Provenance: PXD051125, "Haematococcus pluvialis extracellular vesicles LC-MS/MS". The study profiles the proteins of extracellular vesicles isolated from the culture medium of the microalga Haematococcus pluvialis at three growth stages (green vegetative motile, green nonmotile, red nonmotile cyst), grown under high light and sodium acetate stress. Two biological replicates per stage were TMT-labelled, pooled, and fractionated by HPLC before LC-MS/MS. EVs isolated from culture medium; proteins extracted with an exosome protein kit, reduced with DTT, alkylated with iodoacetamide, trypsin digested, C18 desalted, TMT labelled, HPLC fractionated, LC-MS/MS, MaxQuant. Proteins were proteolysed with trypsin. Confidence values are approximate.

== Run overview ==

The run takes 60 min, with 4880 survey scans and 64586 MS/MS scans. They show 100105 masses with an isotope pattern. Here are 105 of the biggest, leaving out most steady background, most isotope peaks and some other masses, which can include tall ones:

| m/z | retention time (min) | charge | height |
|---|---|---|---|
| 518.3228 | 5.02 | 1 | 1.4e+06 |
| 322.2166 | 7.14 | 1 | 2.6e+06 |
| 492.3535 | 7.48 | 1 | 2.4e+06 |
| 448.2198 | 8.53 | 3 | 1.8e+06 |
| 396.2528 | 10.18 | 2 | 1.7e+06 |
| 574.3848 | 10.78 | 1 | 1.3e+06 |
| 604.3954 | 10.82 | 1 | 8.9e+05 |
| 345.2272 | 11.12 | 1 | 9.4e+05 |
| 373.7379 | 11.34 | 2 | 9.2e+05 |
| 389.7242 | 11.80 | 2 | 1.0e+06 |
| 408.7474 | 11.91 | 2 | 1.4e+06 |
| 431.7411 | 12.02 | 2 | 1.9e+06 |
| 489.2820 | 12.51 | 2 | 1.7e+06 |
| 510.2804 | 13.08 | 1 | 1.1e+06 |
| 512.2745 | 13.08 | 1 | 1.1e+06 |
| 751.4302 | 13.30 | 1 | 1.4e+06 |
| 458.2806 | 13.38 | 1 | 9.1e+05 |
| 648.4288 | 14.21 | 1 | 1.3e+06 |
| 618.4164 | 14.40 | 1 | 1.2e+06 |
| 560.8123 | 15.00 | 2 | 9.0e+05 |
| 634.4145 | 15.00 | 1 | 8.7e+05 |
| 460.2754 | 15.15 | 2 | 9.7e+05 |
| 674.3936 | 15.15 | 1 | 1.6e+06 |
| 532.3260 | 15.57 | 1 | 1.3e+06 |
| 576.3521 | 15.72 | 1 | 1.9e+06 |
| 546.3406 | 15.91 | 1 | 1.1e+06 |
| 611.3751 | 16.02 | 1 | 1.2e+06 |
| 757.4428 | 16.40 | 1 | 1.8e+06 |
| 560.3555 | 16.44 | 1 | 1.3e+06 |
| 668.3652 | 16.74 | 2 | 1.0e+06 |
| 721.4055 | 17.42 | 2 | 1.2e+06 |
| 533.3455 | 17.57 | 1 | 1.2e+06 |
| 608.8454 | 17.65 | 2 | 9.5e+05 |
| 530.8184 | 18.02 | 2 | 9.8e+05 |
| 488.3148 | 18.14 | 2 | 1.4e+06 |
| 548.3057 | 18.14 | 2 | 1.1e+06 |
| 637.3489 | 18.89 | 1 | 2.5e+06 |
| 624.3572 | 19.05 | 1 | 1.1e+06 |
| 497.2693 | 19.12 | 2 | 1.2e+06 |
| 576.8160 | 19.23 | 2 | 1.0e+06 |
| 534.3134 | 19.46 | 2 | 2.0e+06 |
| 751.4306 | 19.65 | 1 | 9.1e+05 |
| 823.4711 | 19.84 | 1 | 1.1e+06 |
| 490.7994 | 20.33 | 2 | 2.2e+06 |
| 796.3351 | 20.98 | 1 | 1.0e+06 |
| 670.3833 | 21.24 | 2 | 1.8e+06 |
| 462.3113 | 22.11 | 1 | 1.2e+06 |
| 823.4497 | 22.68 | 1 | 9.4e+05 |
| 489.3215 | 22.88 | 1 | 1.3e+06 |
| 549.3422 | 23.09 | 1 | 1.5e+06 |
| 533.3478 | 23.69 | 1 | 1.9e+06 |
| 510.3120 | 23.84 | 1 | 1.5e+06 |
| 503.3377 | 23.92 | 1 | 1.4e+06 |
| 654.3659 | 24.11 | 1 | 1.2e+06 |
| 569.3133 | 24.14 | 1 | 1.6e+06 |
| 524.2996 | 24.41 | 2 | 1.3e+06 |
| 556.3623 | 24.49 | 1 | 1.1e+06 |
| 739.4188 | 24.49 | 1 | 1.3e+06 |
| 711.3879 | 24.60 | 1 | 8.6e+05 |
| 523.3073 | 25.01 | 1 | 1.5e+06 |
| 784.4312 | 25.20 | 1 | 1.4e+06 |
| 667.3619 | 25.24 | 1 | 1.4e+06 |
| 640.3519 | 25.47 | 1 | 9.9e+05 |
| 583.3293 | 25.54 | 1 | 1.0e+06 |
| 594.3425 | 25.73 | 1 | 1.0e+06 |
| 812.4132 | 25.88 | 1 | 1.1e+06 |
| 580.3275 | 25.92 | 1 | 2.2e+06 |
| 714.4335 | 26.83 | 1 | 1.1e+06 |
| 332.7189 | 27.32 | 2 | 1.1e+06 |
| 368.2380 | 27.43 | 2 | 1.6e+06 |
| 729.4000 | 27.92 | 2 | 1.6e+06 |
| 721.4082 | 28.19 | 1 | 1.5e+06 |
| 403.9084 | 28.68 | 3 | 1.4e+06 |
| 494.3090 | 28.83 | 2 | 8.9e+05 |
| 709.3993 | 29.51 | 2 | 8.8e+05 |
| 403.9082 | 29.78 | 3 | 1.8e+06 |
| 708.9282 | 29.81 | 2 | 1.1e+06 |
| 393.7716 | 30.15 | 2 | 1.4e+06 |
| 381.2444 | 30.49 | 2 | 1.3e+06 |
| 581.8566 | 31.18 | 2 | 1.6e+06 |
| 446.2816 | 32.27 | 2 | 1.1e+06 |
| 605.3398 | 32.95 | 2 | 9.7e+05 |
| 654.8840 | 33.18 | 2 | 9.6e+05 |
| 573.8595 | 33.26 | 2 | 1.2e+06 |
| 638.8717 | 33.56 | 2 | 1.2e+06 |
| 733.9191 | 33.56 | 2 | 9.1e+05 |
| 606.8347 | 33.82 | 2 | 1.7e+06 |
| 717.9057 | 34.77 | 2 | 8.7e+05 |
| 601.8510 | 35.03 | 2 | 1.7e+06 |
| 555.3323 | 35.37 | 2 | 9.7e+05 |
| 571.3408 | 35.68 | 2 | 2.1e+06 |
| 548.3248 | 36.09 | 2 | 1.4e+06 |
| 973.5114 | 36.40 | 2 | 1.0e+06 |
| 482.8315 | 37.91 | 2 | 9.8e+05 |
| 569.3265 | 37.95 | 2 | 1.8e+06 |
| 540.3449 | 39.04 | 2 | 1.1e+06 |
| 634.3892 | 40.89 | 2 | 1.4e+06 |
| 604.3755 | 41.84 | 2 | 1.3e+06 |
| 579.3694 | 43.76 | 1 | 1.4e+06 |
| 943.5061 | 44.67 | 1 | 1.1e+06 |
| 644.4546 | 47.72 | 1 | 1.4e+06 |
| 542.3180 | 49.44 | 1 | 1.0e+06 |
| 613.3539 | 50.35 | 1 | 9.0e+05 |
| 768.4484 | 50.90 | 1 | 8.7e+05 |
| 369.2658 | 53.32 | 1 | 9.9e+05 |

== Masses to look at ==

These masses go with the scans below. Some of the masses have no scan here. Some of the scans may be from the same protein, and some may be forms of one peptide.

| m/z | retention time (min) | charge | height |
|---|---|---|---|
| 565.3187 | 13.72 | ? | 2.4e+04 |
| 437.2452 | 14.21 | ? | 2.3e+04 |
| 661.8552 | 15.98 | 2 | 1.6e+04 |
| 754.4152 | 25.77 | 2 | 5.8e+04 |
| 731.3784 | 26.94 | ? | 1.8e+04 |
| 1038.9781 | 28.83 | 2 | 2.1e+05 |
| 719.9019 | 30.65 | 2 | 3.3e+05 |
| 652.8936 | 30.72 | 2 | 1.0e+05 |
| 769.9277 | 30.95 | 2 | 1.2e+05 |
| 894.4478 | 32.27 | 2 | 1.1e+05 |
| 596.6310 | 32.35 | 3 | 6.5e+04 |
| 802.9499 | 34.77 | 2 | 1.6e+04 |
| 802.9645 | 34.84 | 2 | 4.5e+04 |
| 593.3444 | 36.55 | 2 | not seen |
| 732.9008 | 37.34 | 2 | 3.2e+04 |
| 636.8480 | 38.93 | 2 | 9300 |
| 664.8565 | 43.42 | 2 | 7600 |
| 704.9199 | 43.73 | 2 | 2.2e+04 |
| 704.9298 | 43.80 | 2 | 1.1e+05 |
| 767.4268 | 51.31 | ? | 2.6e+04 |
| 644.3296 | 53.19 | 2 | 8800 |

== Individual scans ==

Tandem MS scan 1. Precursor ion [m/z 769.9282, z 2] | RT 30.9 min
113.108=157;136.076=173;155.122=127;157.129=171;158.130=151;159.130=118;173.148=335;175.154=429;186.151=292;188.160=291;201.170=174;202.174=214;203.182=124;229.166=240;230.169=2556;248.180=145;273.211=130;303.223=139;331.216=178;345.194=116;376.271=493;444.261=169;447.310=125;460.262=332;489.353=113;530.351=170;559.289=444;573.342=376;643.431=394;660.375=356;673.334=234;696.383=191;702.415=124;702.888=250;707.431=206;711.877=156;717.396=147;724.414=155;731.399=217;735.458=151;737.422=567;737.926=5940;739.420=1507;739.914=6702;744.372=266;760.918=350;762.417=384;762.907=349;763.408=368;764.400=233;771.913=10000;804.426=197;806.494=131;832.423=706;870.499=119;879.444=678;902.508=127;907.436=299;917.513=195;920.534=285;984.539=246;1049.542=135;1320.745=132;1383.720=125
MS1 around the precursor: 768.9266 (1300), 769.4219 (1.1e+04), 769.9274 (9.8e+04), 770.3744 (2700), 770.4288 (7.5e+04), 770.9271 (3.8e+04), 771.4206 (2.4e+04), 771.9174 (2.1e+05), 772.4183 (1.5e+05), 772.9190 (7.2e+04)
Assignments: y1 +K(tmt) at 376.271, y2 +A at 447.310, y4 +LM(ox) at 707.431, b1 +(tmt)-T at 331.216, b2 +E at 460.262, b3 +L at 573.342, b4 +S at 660.375, b5 +G at 717.396, b6 +D at 832.423, y3-CH4SO at 530.351, y4-CH4SO at 643.431, y7-CH4SO at 902.508, a1 at 303.223, a6 at 804.426, parent-CH4SO 2+ at 737.926, parent-H2O 2+ at 760.918, whole tag at 230.169
Best hit: (tmt)-TELSGDLM(ox)AK(tmt), very likely, 90%
From: Uncharacterized protein (HaLaN_05059, A0A699YI16, Haematococcus lacustris)

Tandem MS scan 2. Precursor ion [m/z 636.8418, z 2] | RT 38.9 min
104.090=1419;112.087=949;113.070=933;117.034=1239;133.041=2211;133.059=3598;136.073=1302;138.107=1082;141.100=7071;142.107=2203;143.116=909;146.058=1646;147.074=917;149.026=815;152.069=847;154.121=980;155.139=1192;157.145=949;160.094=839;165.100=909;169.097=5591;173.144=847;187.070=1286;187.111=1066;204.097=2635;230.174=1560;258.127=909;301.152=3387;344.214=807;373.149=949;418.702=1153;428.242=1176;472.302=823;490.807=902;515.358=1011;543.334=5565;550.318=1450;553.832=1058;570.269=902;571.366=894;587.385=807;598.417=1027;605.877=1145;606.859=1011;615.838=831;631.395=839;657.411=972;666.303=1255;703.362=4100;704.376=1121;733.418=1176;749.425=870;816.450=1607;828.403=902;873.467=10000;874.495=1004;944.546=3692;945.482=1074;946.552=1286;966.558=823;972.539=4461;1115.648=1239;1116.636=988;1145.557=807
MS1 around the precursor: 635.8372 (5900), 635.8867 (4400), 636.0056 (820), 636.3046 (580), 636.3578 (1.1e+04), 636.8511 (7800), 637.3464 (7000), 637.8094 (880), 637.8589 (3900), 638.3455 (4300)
Assignments: y1 +N at 133.059, y2 +A at 204.097, y3 +P at 301.152, b3 +(tmt)-EAI at 543.334, b4 +C(cam) at 703.362, b5 +I at 816.450, b6 +G at 873.467, b7 +V at 972.539, y2-NH3 at 187.070, a7 at 944.546, immonium C(cam) at 133.041
Best hit: (tmt)-EAIC(cam)IGVPAN, near certain, 99%
From: Calcium-transporting ATPase (HaLaN_13249, A0A699Z3V9, Haematococcus lacustris)

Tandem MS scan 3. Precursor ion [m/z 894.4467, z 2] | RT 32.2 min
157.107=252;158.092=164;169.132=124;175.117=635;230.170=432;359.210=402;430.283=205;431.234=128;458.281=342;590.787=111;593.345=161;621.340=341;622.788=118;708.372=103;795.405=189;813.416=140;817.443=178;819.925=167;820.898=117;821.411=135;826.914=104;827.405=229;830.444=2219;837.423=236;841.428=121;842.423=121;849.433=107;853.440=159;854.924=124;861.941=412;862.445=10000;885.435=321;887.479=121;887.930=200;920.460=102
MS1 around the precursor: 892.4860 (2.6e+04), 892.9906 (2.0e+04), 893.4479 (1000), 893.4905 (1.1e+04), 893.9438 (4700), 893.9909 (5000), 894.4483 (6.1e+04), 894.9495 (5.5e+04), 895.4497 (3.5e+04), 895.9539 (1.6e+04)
Assignments: y1 +R at 175.117, y3 +QQ at 431.234, b1 +(tmt)-E at 359.210, b2 +V at 458.281, b3 +Y at 621.340, b4 +S at 708.372, b5 +E at 837.423, y1-H2O at 157.107, y1-NH3 at 158.092, a2 at 430.283, a3 at 593.345, parent-CH4SO 2+ at 862.445, parent-H2O 2+ at 885.435, whole tag at 230.170
Best hit: (tmt)-EVYSEM(ox)LM(ox)LQQR, near certain, 99%
From: GOLD domain-containing protein (HaLaN_18790, A0A699ZFH5, Haematococcus lacustris)

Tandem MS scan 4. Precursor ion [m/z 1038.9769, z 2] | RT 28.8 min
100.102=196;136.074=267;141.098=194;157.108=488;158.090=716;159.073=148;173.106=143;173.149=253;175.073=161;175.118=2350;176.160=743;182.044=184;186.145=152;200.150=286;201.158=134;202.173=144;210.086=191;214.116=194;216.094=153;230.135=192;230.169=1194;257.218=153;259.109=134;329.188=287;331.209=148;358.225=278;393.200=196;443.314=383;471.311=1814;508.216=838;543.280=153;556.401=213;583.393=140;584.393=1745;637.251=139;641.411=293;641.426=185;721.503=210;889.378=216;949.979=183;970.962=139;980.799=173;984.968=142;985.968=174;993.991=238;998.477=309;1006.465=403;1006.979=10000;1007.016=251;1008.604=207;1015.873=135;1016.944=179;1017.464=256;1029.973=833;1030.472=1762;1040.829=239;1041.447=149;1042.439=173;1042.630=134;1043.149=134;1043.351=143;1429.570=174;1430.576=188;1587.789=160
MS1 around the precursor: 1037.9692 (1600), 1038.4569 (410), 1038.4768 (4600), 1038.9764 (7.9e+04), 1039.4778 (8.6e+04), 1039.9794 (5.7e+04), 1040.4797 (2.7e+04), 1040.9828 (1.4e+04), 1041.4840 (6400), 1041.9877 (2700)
Assignments: y1 +R at 175.118, y4 +DM(ox)A at 508.216, y5 +E at 637.251, b2 +(tmt)-AG at 358.225, b3 +L at 471.311, b4 +I at 584.393, b5 +G at 641.426, y1-H2O at 157.108, y1-NH3 at 158.090, a3 at 443.314, a4 at 556.401, parent-CH4SO 2+ at 1006.979, parent-H2O 2+ at 1029.973, parent-NH3 2+ at 1030.472, immonium Y at 136.074, whole tag at 230.169
Best hit: (tmt)-AGLIGSC(cam)TNSSYEDM(ox)AR, very likely, 90%
From: Mitochondrial aconitate hydratase (HaLaN_32991, A0A6A0AP04, Haematococcus lacustris)

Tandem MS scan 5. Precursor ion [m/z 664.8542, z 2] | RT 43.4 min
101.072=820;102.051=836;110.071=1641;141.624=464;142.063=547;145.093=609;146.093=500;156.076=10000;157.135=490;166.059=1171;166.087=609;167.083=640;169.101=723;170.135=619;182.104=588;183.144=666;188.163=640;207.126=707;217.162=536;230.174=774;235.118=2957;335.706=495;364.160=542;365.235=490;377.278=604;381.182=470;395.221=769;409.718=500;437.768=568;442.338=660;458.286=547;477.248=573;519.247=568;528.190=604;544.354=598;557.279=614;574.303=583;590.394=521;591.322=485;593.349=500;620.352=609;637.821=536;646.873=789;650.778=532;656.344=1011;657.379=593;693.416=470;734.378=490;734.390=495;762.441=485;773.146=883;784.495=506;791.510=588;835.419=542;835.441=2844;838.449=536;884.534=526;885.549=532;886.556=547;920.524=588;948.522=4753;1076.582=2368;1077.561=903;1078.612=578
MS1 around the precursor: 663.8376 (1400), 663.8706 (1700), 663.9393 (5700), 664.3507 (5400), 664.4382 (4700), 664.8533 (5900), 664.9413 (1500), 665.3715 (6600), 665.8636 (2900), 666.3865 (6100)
Assignments: y1 +H at 156.076, y3 +QP at 381.182, b2 +(tmt)-LD at 458.286, b4 +FE at 734.390, b5 +T at 835.441, b6 +L at 948.522, b7 +Q at 1076.582, y2-H2O at 235.118, y3-NH3 at 364.160, y4-NH3 at 477.248, a6 at 920.524, parent-NH3 2+ at 656.344, immonium Q at 101.072, immonium H at 110.071
Best hit: (tmt)-LDFETLQPH, near certain, 98%
From: ER membrane protein complex subunit 4 (HaLaN_07782, A0A699YPD1, Haematococcus lacustris)

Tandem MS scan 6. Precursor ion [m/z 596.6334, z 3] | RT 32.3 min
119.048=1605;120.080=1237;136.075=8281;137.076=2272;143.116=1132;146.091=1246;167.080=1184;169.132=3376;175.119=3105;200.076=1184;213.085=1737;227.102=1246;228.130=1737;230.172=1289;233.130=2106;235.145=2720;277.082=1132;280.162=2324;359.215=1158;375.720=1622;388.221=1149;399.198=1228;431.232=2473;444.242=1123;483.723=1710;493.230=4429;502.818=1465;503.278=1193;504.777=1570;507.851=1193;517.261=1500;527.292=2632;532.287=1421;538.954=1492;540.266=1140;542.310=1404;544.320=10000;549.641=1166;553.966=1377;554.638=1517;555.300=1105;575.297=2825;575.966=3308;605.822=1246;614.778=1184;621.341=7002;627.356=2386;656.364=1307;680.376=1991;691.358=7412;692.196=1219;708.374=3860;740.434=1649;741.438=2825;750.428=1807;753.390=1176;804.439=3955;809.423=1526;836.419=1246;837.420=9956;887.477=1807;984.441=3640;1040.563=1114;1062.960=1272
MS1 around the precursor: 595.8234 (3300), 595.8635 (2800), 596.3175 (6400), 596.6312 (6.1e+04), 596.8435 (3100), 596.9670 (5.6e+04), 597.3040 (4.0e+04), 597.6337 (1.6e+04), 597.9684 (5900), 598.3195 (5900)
Same neutral mass as scan 3, at another charge and at about the same time. Recurring here: scan 3's b1, b3, b4, b5, y1 and y3.
Assignments: y1 +R at 175.119, y3 +QQ at 431.232, y4 +L at 544.320, y5 +M(ox) at 691.358, y6 +L at 804.439, b1 +(tmt)-E at 359.215, b3 +VY at 621.341, b4 +S at 708.374, b5 +E at 837.420, b6 +M(ox) at 984.441, y4-NH3 at 527.292, y5-CH4SO at 627.356, y7-CH4SO at 887.477, a4 at 680.376, a5 at 809.423, parent-CH4SO 3+ at 575.297, immonium Y at 136.075, whole tag at 230.172, immonium Y isotope at 137.076
Best hit: (tmt)-EVYSEM(ox)LM(ox)LQQR, near certain, 99%
From: GOLD domain-containing protein (HaLaN_18790, A0A699ZFH5, Haematococcus lacustris)

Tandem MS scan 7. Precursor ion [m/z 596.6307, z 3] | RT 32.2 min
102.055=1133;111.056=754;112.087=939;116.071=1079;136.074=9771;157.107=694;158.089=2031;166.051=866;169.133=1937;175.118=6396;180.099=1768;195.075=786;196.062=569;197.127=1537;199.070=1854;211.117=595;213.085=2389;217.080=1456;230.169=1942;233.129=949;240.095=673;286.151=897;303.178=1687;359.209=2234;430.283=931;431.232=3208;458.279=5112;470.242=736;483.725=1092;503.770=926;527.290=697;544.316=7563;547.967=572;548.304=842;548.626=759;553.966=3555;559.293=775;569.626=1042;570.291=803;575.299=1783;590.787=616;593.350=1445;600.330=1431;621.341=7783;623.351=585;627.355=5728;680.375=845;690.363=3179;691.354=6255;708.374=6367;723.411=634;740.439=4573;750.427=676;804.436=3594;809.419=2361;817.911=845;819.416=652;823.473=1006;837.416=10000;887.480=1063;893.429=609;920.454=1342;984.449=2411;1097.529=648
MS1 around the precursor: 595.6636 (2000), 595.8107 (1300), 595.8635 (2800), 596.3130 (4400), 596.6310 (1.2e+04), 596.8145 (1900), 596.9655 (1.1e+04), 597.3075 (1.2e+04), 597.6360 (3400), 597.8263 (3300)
The same precursor as scan 6 and at about the same time. The peaks in common include that scan's b4, b5, b6, y1, y3, y4, y5 and y6.
Assignments: y1 +R at 175.118, y2 +Q at 303.178, y3 +Q at 431.232, y4 +L at 544.316, y5 +M(ox) at 691.354, y6 +L at 804.436, b1 +(tmt)-E at 359.209, b2 +V at 458.279, b3 +Y at 621.341, b4 +S at 708.374, b5 +E at 837.416, b6 +M(ox) at 984.449, b7 +L at 1097.529, y1-H2O at 157.107, y1-NH3 at 158.089, y2-NH3 at 286.151, y4-NH3 at 527.290, y5-CH4SO at 627.355, y6-CH4SO at 740.439, b4-H2O at 690.363, b5-H2O at 819.416, b6-CH4SO at 920.454, a2 at 430.283, a3 at 593.350, a4 at 680.375, a5 at 809.419, parent-CH4SO 3+ at 575.299, internal SE-H2O at 199.070, internal SE at 217.080, immonium E at 102.055, immonium R-NH3 at 112.087, immonium Y at 136.074, whole tag at 230.169
Best hit: (tmt)-EVYSEM(ox)LM(ox)LQQR, near certain, 99%
From: GOLD domain-containing protein (HaLaN_18790, A0A699ZFH5, Haematococcus lacustris)

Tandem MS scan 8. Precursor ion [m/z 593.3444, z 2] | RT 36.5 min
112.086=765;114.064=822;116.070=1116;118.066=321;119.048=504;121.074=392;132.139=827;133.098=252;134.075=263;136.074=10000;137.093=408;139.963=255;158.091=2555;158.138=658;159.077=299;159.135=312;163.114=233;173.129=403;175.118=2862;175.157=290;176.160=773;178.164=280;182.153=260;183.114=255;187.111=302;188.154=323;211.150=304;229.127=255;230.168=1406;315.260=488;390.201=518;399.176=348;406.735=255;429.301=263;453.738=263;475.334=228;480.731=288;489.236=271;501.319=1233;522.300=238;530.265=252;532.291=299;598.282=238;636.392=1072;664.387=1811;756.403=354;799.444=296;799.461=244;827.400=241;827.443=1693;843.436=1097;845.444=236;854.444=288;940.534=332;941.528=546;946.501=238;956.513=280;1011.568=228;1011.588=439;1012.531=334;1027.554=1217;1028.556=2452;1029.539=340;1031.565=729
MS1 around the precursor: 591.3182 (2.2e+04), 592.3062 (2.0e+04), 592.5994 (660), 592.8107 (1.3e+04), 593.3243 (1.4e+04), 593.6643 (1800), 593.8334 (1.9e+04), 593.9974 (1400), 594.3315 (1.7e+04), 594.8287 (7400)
Assignments: y1 +R at 175.118, y4 +YIA at 522.300, y6 +AY at 756.403, y7 +S at 843.436, b3 +(tmt)-LSA at 501.319, b4 +Y at 664.387, b5 +Y at 827.443, b6 +I at 940.534, b7 +A at 1011.568, y1-NH3 at 158.091, y2-NH3 at 229.127, a1 at 315.260, a4 at 636.392, internal SA at 159.077, immonium R-NH3 at 112.086, immonium Y at 136.074, whole tag at 230.168
Best hit: (tmt)-LSAYYIAR, very likely, 90%
From: ABC transporter domain-containing protein (HaLaN_16165, A0A699Z9B0, Haematococcus lacustris)

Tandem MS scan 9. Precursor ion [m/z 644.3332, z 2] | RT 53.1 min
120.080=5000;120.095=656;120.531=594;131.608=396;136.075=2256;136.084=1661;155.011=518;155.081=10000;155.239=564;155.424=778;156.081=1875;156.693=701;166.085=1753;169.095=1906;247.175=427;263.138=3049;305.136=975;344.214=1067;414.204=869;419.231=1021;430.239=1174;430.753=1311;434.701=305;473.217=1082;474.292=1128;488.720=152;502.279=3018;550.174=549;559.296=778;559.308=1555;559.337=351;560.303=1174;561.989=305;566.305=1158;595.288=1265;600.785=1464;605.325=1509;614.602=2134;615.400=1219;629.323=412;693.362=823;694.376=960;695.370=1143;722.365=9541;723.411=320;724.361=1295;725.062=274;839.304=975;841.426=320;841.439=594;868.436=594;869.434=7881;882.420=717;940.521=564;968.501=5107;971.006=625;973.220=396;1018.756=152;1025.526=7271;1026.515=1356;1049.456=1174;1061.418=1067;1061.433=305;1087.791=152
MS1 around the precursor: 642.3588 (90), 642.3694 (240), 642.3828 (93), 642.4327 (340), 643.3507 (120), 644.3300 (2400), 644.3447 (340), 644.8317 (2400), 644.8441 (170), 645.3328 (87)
Assignments: y1 +F at 166.085, y2 +P at 263.138, y4 +VG at 419.231, y5 +F at 566.305, b1 +(tmt)-N at 344.214, b3 +SA at 502.279, b4 +G at 559.308, b5 +Y at 722.365, b6 +F at 869.434, b7 +V at 968.501, b8 +G at 1025.526, a3 at 474.292, a5 at 694.376, a6 at 841.439, internal GP at 155.081, immonium F at 120.080, immonium Y at 136.075
Best hit: (tmt)-NSAGYFVGPF, near certain, 99%
From: NADPH dependent alkenal/alkenone reductase (HaLaN_08392, A0A699YTU6, Haematococcus lacustris)

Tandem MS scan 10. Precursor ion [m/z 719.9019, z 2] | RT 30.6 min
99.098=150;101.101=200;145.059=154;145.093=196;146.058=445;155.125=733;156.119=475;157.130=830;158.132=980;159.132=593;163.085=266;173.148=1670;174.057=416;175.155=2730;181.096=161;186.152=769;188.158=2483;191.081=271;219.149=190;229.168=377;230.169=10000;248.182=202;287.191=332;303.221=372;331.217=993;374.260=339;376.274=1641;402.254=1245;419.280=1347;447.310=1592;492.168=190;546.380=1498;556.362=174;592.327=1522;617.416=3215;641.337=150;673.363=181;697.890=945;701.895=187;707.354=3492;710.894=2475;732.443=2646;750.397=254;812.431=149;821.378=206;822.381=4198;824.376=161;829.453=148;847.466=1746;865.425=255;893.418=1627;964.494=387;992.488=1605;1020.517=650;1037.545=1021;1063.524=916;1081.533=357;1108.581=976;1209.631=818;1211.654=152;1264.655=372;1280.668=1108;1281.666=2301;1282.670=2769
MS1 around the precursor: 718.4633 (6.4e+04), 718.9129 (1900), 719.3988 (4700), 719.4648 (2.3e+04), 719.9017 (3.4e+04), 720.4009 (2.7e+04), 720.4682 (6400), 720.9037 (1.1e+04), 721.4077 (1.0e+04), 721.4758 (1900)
Assignments: -
Best hit: unidentified

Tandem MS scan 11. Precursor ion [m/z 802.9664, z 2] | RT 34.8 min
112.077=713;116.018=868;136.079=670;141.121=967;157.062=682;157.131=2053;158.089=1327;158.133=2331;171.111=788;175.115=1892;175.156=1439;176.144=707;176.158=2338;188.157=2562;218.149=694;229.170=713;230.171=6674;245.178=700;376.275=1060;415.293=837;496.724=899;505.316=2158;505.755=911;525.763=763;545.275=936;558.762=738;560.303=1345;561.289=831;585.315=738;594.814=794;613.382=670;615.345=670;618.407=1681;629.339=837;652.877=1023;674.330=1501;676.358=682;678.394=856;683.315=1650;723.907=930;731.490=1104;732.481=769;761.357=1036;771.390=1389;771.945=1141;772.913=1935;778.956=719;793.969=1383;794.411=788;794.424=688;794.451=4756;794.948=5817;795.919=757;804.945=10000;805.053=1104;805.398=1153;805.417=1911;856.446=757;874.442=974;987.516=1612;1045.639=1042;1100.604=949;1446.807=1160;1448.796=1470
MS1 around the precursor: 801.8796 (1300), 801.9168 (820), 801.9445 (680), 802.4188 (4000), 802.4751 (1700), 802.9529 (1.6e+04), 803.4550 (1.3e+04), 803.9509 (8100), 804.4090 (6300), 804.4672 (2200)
Assignments: y1 +K(tmt) at 376.275, y2 +E at 505.316, y3 +L at 618.407, y4 +I at 731.490, y7 +NSL at 1045.639, b4 at 674.330, b5 +S at 761.357, b6 +L at 874.442, b7 +I at 987.516, b8 +L at 1100.604, b6-H2O at 856.446, parent-H2O 2+ at 793.969, parent-NH3 2+ at 794.451, whole tag at 230.171, parent-NH3 2+ isotope at 794.948
Best hit: (tmt)-NSENSLILEK(tmt), near certain, 99%
From: Epimerase domain-containing protein (HaLaN_12277, A0A699ZE31, Haematococcus lacustris)

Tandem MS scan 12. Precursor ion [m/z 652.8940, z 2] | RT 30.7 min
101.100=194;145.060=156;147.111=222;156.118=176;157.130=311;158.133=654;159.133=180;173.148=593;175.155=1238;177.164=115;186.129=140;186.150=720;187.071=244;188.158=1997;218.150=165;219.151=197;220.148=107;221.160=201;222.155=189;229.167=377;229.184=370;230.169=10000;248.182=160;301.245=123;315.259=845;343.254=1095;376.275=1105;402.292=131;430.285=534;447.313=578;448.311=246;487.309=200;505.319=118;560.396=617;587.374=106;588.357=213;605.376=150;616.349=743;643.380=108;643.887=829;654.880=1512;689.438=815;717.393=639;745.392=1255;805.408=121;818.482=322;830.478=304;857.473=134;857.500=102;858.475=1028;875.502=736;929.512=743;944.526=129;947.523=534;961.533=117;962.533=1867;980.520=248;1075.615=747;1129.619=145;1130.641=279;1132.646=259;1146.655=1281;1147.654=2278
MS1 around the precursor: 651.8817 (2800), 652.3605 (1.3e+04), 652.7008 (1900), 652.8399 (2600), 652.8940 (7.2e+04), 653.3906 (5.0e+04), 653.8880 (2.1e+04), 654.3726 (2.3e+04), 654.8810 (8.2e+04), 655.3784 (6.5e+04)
Assignments: y1 +K(tmt) at 376.275, y2 +A at 447.313, y3 +L at 560.396, y4 +E at 689.438, y5 +E at 818.482, y6 +G at 875.502, y7 +S at 962.533, b1 +(tmt)-L at 343.254, b2 +S at 430.285, b3 +G at 487.309, b4 +E at 616.349, b5 +E at 745.392, b6 +L at 858.475, b7 +A at 929.512, y7-H2O at 944.526, a1 at 315.259, a2 at 402.292, a4 at 588.357, a5 at 717.393, a6 at 830.478, parent-H2O 2+ at 643.887, whole tag at 230.169
Best hit: (tmt)-LSGEELAK(tmt), near certain, 99%
From: Epimerase domain-containing protein (HaLaN_12277, A0A699ZE31, Haematococcus lacustris)

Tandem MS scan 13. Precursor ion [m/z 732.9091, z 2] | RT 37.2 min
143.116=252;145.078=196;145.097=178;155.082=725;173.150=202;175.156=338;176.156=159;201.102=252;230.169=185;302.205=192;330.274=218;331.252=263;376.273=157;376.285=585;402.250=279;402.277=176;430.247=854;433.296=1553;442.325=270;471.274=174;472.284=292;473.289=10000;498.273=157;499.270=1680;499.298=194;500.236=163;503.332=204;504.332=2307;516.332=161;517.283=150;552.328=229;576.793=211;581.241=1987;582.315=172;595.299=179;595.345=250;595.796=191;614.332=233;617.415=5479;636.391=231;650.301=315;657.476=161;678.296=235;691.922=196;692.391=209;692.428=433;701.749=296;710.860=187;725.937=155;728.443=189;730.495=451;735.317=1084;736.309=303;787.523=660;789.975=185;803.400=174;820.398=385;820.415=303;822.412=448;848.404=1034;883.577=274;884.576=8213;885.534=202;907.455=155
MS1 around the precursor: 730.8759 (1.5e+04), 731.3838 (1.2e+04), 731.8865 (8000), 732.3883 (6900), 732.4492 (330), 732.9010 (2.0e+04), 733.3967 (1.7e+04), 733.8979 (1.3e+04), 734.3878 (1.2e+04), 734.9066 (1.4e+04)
Assignments: y1 +K(tmt) at 376.273, y2 +G at 433.296, y3 +A at 504.332, y4 +L at 617.415, y5 +I at 730.495, y6 +G at 787.523, y7 +P at 884.576, b2 +(tmt)-AE at 430.247, b3 +C(triox) at 581.241, b4 +P at 678.296, b5 +G at 735.317, b6 +I at 848.404, a2 at 402.250, a4 at 650.301, internal PG at 155.082, whole tag at 230.169
Best hit: (tmt)-AEC(triox)PGILAGK(tmt), very likely, 90%
From: Calcium-transporting ATPase (HaLaN_13249, A0A699Z3V9, Haematococcus lacustris)

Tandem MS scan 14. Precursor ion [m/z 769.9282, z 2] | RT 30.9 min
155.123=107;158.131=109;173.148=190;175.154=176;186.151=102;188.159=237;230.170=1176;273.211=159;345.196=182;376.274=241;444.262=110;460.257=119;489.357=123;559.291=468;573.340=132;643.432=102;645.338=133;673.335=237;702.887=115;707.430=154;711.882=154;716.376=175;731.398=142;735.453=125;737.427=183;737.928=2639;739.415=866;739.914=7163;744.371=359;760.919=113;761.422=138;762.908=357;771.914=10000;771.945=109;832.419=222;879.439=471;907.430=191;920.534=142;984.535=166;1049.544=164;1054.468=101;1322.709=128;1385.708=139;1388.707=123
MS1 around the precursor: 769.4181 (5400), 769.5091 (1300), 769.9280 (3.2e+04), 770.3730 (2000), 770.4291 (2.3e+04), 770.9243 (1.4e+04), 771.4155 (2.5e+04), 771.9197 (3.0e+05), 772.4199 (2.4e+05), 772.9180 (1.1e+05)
Same precursor as scan 1 and at about the same time. Shared peaks include scan 1's b2, b3, b6, y1 and y4.
Assignments: y1 +K(tmt) at 376.274, y4 +LM(ox)A at 707.430, b2 +(tmt)-TE at 460.257, b3 +L at 573.340, b6 +SGD at 832.419, y4-CH4SO at 643.432, parent-CH4SO 2+ at 737.928, parent-H2O 2+ at 760.919, whole tag at 230.170, parent-H2O 2+ isotope at 761.422
Best hit: (tmt)-TELSGDLM(ox)AK(tmt), very likely, 90%
From: Uncharacterized protein (HaLaN_05059, A0A699YI16, Haematococcus lacustris)

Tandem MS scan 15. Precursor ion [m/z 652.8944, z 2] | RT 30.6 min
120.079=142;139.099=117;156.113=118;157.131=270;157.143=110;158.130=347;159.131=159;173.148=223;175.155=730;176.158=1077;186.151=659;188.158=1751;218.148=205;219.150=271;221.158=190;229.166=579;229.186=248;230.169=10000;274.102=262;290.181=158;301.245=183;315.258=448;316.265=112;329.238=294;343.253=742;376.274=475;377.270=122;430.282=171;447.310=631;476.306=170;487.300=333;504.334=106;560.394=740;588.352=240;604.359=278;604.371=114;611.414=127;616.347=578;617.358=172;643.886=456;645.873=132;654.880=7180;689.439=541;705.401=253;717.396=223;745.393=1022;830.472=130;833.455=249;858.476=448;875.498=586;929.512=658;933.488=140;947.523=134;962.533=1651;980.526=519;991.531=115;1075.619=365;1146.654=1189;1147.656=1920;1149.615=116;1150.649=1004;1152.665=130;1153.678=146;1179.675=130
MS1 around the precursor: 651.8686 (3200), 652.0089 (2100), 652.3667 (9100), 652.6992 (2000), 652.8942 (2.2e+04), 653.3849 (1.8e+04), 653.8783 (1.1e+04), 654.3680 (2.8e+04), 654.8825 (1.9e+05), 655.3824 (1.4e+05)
The same precursor as scan 12 and at about the same time. Shared peaks include scan 12's b6, b7, y1, y2, y3, y4, y6 and y7.
Assignments: y1 +K(tmt) at 376.274, y2 +A at 447.310, y3 +L at 560.394, y4 +E at 689.439, y6 +GE at 875.498, y7 +S at 962.533, b1 +(tmt)-L at 343.253, b2 +S at 430.282, b3 +G at 487.300, b4 +E at 616.347, b5 +E at 745.393, b6 +L at 858.476, b7 +A at 929.512, a1 at 315.258, a4 at 588.352, a5 at 717.396, parent-H2O 2+ at 643.886, internal SGE at 274.102, whole tag at 230.169
Best hit: (tmt)-LSGEELAK(tmt), near certain, 99%
From: Epimerase domain-containing protein (HaLaN_12277, A0A699ZE31, Haematococcus lacustris)

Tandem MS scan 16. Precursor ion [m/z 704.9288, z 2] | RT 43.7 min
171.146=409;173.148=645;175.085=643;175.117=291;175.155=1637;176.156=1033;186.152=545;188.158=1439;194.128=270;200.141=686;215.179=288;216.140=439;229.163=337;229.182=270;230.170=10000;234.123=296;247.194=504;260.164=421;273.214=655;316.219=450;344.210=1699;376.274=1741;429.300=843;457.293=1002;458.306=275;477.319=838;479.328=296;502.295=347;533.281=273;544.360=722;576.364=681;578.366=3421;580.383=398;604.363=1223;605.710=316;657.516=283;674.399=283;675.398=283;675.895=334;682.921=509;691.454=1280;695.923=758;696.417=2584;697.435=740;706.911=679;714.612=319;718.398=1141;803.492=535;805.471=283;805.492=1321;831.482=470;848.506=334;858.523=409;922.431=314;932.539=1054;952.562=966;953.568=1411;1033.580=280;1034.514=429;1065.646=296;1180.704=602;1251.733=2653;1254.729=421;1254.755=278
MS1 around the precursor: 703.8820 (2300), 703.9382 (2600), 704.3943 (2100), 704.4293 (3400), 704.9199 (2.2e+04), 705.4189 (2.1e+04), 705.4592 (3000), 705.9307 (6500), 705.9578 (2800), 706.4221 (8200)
Assignments: y1 +K(tmt) at 376.274, y2 +T at 477.319, y3 +T at 578.366, y4 +I at 691.454, y5 +N at 805.492, y6 +F at 952.562, y7 +L at 1065.646, b1 +(tmt)-N at 344.210, b2 +L at 457.293, b3 +F at 604.363, b4 +N at 718.398, b5 +I at 831.482, b6 +T at 932.539, b7 +T at 1033.580, a1 at 316.219, a2 at 429.300, a3 at 576.364, a5 at 803.492, parent-H2O 2+ at 695.923, parent-NH3 2+ at 696.417, whole tag at 230.170
Best hit: (tmt)-NLFNITTK(tmt), near certain, 99%
From: NADPH dependent alkenal/alkenone reductase (HaLaN_08392, A0A699YTU6, Haematococcus lacustris)

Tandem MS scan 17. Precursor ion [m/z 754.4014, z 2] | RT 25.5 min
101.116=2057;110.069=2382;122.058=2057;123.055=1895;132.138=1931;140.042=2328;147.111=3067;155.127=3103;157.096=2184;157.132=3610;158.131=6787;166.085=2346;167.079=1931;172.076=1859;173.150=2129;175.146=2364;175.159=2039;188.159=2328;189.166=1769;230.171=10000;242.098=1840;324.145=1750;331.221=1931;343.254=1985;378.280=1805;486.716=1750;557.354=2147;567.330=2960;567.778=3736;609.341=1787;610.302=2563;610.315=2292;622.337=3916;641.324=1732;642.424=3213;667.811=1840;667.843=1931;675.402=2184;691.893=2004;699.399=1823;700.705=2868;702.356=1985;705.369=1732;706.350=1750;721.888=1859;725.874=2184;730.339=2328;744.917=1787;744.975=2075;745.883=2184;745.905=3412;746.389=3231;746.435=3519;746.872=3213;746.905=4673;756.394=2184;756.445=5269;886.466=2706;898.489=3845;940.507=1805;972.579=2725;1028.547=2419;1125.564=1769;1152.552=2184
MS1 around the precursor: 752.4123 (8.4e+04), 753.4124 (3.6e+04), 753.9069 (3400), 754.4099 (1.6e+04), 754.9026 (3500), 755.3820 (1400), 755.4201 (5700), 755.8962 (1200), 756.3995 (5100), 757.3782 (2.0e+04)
Assignments: -
Best hit: not identified

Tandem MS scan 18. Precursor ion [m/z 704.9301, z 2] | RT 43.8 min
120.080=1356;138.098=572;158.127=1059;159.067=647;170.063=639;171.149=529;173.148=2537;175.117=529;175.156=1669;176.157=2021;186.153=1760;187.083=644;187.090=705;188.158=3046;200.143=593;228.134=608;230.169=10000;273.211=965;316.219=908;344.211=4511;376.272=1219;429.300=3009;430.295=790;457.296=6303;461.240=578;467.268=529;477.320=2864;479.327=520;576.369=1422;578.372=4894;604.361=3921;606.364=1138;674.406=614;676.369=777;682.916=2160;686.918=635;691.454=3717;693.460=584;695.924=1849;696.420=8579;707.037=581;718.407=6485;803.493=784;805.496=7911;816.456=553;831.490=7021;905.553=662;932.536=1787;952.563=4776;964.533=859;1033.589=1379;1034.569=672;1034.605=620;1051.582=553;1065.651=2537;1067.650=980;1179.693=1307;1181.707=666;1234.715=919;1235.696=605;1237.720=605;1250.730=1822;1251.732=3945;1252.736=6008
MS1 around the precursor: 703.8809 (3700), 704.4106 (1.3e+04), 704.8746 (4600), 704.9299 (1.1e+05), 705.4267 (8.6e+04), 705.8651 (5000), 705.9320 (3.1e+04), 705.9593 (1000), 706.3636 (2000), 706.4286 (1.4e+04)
The same precursor as scan 16 and at about the same time. Recurring here: scan 16's b7, y1, y2, y3, y4, y5, y6 and y7.
Assignments: y1 +K(tmt) at 376.272, y2 +T at 477.320, y3 +T at 578.372, y4 +I at 691.454, y5 +N at 805.496, y6 +F at 952.563, y7 +L at 1065.651, b1 +(tmt)-N at 344.211, b2 +L at 457.296, b3 +F at 604.361, b4 +N at 718.407, b5 +I at 831.490, b6 +T at 932.536, b7 +T at 1033.589, a1 at 316.219, a2 at 429.300, a3 at 576.369, a5 at 803.493, parent-H2O 2+ at 695.924, parent-NH3 2+ at 696.420, internal NI at 228.134, immonium F at 120.080, whole tag at 230.169
Best hit: (tmt)-NLFNITTK(tmt), near certain, 99%
From: NADPH dependent alkenal/alkenone reductase (HaLaN_08392, A0A699YTU6, Haematococcus lacustris)

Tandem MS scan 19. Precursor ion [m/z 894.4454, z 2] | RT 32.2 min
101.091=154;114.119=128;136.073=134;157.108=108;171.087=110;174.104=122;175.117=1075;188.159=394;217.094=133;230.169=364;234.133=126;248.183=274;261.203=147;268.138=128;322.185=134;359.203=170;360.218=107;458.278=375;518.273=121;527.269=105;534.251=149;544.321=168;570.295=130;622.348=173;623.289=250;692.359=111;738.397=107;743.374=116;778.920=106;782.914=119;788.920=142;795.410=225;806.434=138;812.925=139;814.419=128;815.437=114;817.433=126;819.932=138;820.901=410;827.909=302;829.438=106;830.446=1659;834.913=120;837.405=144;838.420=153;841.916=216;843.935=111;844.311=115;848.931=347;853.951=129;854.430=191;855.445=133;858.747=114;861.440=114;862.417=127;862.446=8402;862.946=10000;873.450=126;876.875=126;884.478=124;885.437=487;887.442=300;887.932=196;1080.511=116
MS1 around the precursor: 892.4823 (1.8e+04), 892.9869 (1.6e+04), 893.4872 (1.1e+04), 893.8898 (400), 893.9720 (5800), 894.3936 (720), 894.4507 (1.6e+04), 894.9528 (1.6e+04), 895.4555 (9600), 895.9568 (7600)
Same neutral mass as scan 6, at another charge and at about the same time. Recurring here: scan 6's b5, y1 and y4.
Assignments: y1 +R at 175.117, y4 +LQQ at 544.321, y8 at 1080.511, b1 +(tmt)-E at 359.203, b2 +V at 458.278, b5 +YSE at 837.405, y1-H2O at 157.108, parent-CH4SO 2+ at 862.446, parent-H2O 2+ at 885.437, immonium Y at 136.073, whole tag at 230.169, parent-CH4SO 2+ isotope at 862.946
Best hit: (tmt)-EVYSEM(ox)LM(ox)LQQR, very likely, 90%
From: GOLD domain-containing protein (HaLaN_18790, A0A699ZFH5, Haematococcus lacustris)

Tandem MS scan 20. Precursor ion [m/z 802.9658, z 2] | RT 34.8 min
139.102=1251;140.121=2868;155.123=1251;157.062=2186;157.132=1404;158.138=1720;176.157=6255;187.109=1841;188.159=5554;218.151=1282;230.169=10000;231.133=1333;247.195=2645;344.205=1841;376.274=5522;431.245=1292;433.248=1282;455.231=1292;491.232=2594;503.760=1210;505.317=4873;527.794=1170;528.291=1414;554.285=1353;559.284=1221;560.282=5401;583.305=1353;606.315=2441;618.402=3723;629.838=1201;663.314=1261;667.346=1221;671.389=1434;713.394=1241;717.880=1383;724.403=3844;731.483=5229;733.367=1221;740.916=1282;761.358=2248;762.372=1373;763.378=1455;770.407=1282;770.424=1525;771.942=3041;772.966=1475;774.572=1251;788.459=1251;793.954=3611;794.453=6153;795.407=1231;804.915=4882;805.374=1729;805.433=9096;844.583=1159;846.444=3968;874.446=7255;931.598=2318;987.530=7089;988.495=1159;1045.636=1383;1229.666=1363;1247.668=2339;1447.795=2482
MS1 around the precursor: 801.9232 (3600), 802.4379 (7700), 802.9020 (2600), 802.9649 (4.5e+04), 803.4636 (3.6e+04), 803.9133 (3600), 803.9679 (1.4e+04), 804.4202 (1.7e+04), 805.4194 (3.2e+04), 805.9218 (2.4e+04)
The same precursor as scan 11 and at about the same time. Recurring here: that scan's b5, b6, b7, y1, y2, y3, y4 and y7.
Assignments: y1 +K(tmt) at 376.274, y2 +E at 505.317, y3 +L at 618.402, y4 +I at 731.483, y5 +L at 844.583, y6 +S at 931.598, y7 +N at 1045.636, b2 +(tmt)-NS at 431.245, b3 +E at 560.282, b5 +NS at 761.358, b6 +L at 874.446, b7 +I at 987.530, b9 +LE at 1229.666, a5 at 733.367, a6 at 846.444, parent-H2O 2+ at 793.954, parent-NH3 2+ at 794.453, whole tag at 230.169
Best hit: (tmt)-NSENSLILEK(tmt), near certain, 99%
From: Epimerase domain-containing protein (HaLaN_12277, A0A699ZE31, Haematococcus lacustris)

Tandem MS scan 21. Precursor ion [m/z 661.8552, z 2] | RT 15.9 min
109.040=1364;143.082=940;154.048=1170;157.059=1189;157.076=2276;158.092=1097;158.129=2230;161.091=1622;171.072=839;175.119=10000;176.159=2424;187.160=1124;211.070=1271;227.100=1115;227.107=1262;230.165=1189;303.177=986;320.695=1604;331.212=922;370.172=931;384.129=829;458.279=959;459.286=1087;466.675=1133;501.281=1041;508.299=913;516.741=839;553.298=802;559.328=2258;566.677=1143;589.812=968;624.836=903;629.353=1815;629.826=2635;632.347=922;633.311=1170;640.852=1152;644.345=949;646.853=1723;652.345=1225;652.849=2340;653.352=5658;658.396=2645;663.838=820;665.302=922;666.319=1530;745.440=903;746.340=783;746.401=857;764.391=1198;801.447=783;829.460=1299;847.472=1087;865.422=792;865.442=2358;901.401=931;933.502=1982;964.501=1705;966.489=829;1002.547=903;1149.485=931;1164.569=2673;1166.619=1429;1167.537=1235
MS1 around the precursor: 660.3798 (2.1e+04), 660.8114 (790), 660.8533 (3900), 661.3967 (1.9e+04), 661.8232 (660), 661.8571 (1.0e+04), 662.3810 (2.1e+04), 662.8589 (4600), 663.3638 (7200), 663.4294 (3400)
Assignments: y1 +R at 175.119, y2 +Q at 303.177, y7 at 764.391, y8 +T at 865.442, y9 +V at 964.501, b2 +(tmt)-EV at 458.279, b3 +T at 559.328, b4 +V at 658.396, b5 +S at 745.440, b7 +TS at 933.502, y1-NH3 at 158.092, b8-H2O at 1002.547, a1 at 331.212, parent-H2O 2+ at 652.849, parent-NH3 2+ at 653.352
Best hit: (tmt)-EVTVSTSSQR, near certain, 99%
From: ER membrane protein complex subunit 4 (HaLaN_07782, A0A699YPD1, Haematococcus lacustris)

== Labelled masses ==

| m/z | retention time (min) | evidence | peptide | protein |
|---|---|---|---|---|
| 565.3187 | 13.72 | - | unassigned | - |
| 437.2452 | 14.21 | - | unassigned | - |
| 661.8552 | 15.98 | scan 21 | (tmt)-EVTVSTSSQR | ER membrane protein complex subunit 4 (A0A699YPD1) |
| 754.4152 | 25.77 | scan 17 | unassigned | - |
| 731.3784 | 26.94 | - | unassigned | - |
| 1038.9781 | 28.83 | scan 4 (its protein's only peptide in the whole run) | (tmt)-AGLIGSC(cam)TNSSYEDM(ox)AR | Mitochondrial aconitate hydratase (A0A6A0AP04) (rests on one peptide) |
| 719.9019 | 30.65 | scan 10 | unassigned | - |
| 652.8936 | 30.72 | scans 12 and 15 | (tmt)-LSGEELAK(tmt) | Epimerase domain-containing protein (A0A699ZE31) |
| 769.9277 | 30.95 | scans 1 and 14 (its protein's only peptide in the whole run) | (tmt)-TELSGDLM(ox)AK(tmt) | Uncharacterized protein (A0A699YI16) (rests on one peptide) |
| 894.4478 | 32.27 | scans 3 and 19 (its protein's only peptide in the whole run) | (tmt)-EVYSEM(ox)LM(ox)LQQR | GOLD domain-containing protein (A0A699ZFH5) (rests on one peptide) |
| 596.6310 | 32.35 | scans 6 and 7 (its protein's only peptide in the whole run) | (tmt)-EVYSEM(ox)LM(ox)LQQR | GOLD domain-containing protein (A0A699ZFH5) (rests on one peptide) |
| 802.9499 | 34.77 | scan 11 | (tmt)-NSENSLILEK(tmt) | Epimerase domain-containing protein (A0A699ZE31) |
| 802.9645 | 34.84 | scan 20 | (tmt)-NSENSLILEK(tmt) | Epimerase domain-containing protein (A0A699ZE31) |
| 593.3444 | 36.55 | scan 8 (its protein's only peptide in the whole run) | (tmt)-LSAYYIAR | ABC transporter domain-containing protein (A0A699Z9B0) (rests on one peptide) |
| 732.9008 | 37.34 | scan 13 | (tmt)-AEC(triox)PGILAGK(tmt) | Calcium-transporting ATPase (A0A699Z3V9) |
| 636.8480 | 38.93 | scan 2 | (tmt)-EAIC(cam)IGVPAN | Calcium-transporting ATPase (A0A699Z3V9) |
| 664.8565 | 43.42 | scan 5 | (tmt)-LDFETLQPH | ER membrane protein complex subunit 4 (A0A699YPD1) |
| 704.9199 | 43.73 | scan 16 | (tmt)-NLFNITTK(tmt) | NADPH dependent alkenal/alkenone reductase (A0A699YTU6) |
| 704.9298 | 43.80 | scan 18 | (tmt)-NLFNITTK(tmt) | NADPH dependent alkenal/alkenone reductase (A0A699YTU6) |
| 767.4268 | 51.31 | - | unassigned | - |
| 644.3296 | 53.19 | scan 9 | (tmt)-NSAGYFVGPF | NADPH dependent alkenal/alkenone reductase (A0A699YTU6) |

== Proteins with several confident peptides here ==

- Scans 2 and 13: 2 peptides of Calcium-transporting ATPase (HaLaN_13249, A0A699Z3V9, Haematococcus lacustris). These scans cover residues 137-146 and 222-231 of its 250 residues.
- Scans 5 and 21: 2 peptides of ER membrane protein complex subunit 4 (HaLaN_07782, A0A699YPD1, Haematococcus lacustris). These scans cover residues 10-18 and 35-44 of its 190 residues.
- Scans 9, 16 and 18: 2 peptides of NADPH dependent alkenal/alkenone reductase (HaLaN_08392, A0A699YTU6, Haematococcus lacustris). These scans cover residues 56-65 and 271-278 of its 343 residues.
- Scans 11, 12, 15 and 20: 2 peptides of Epimerase domain-containing protein (HaLaN_12277, A0A699ZE31, Haematococcus lacustris). These scans cover residues 61-68 and 189-198 of its 294 residues.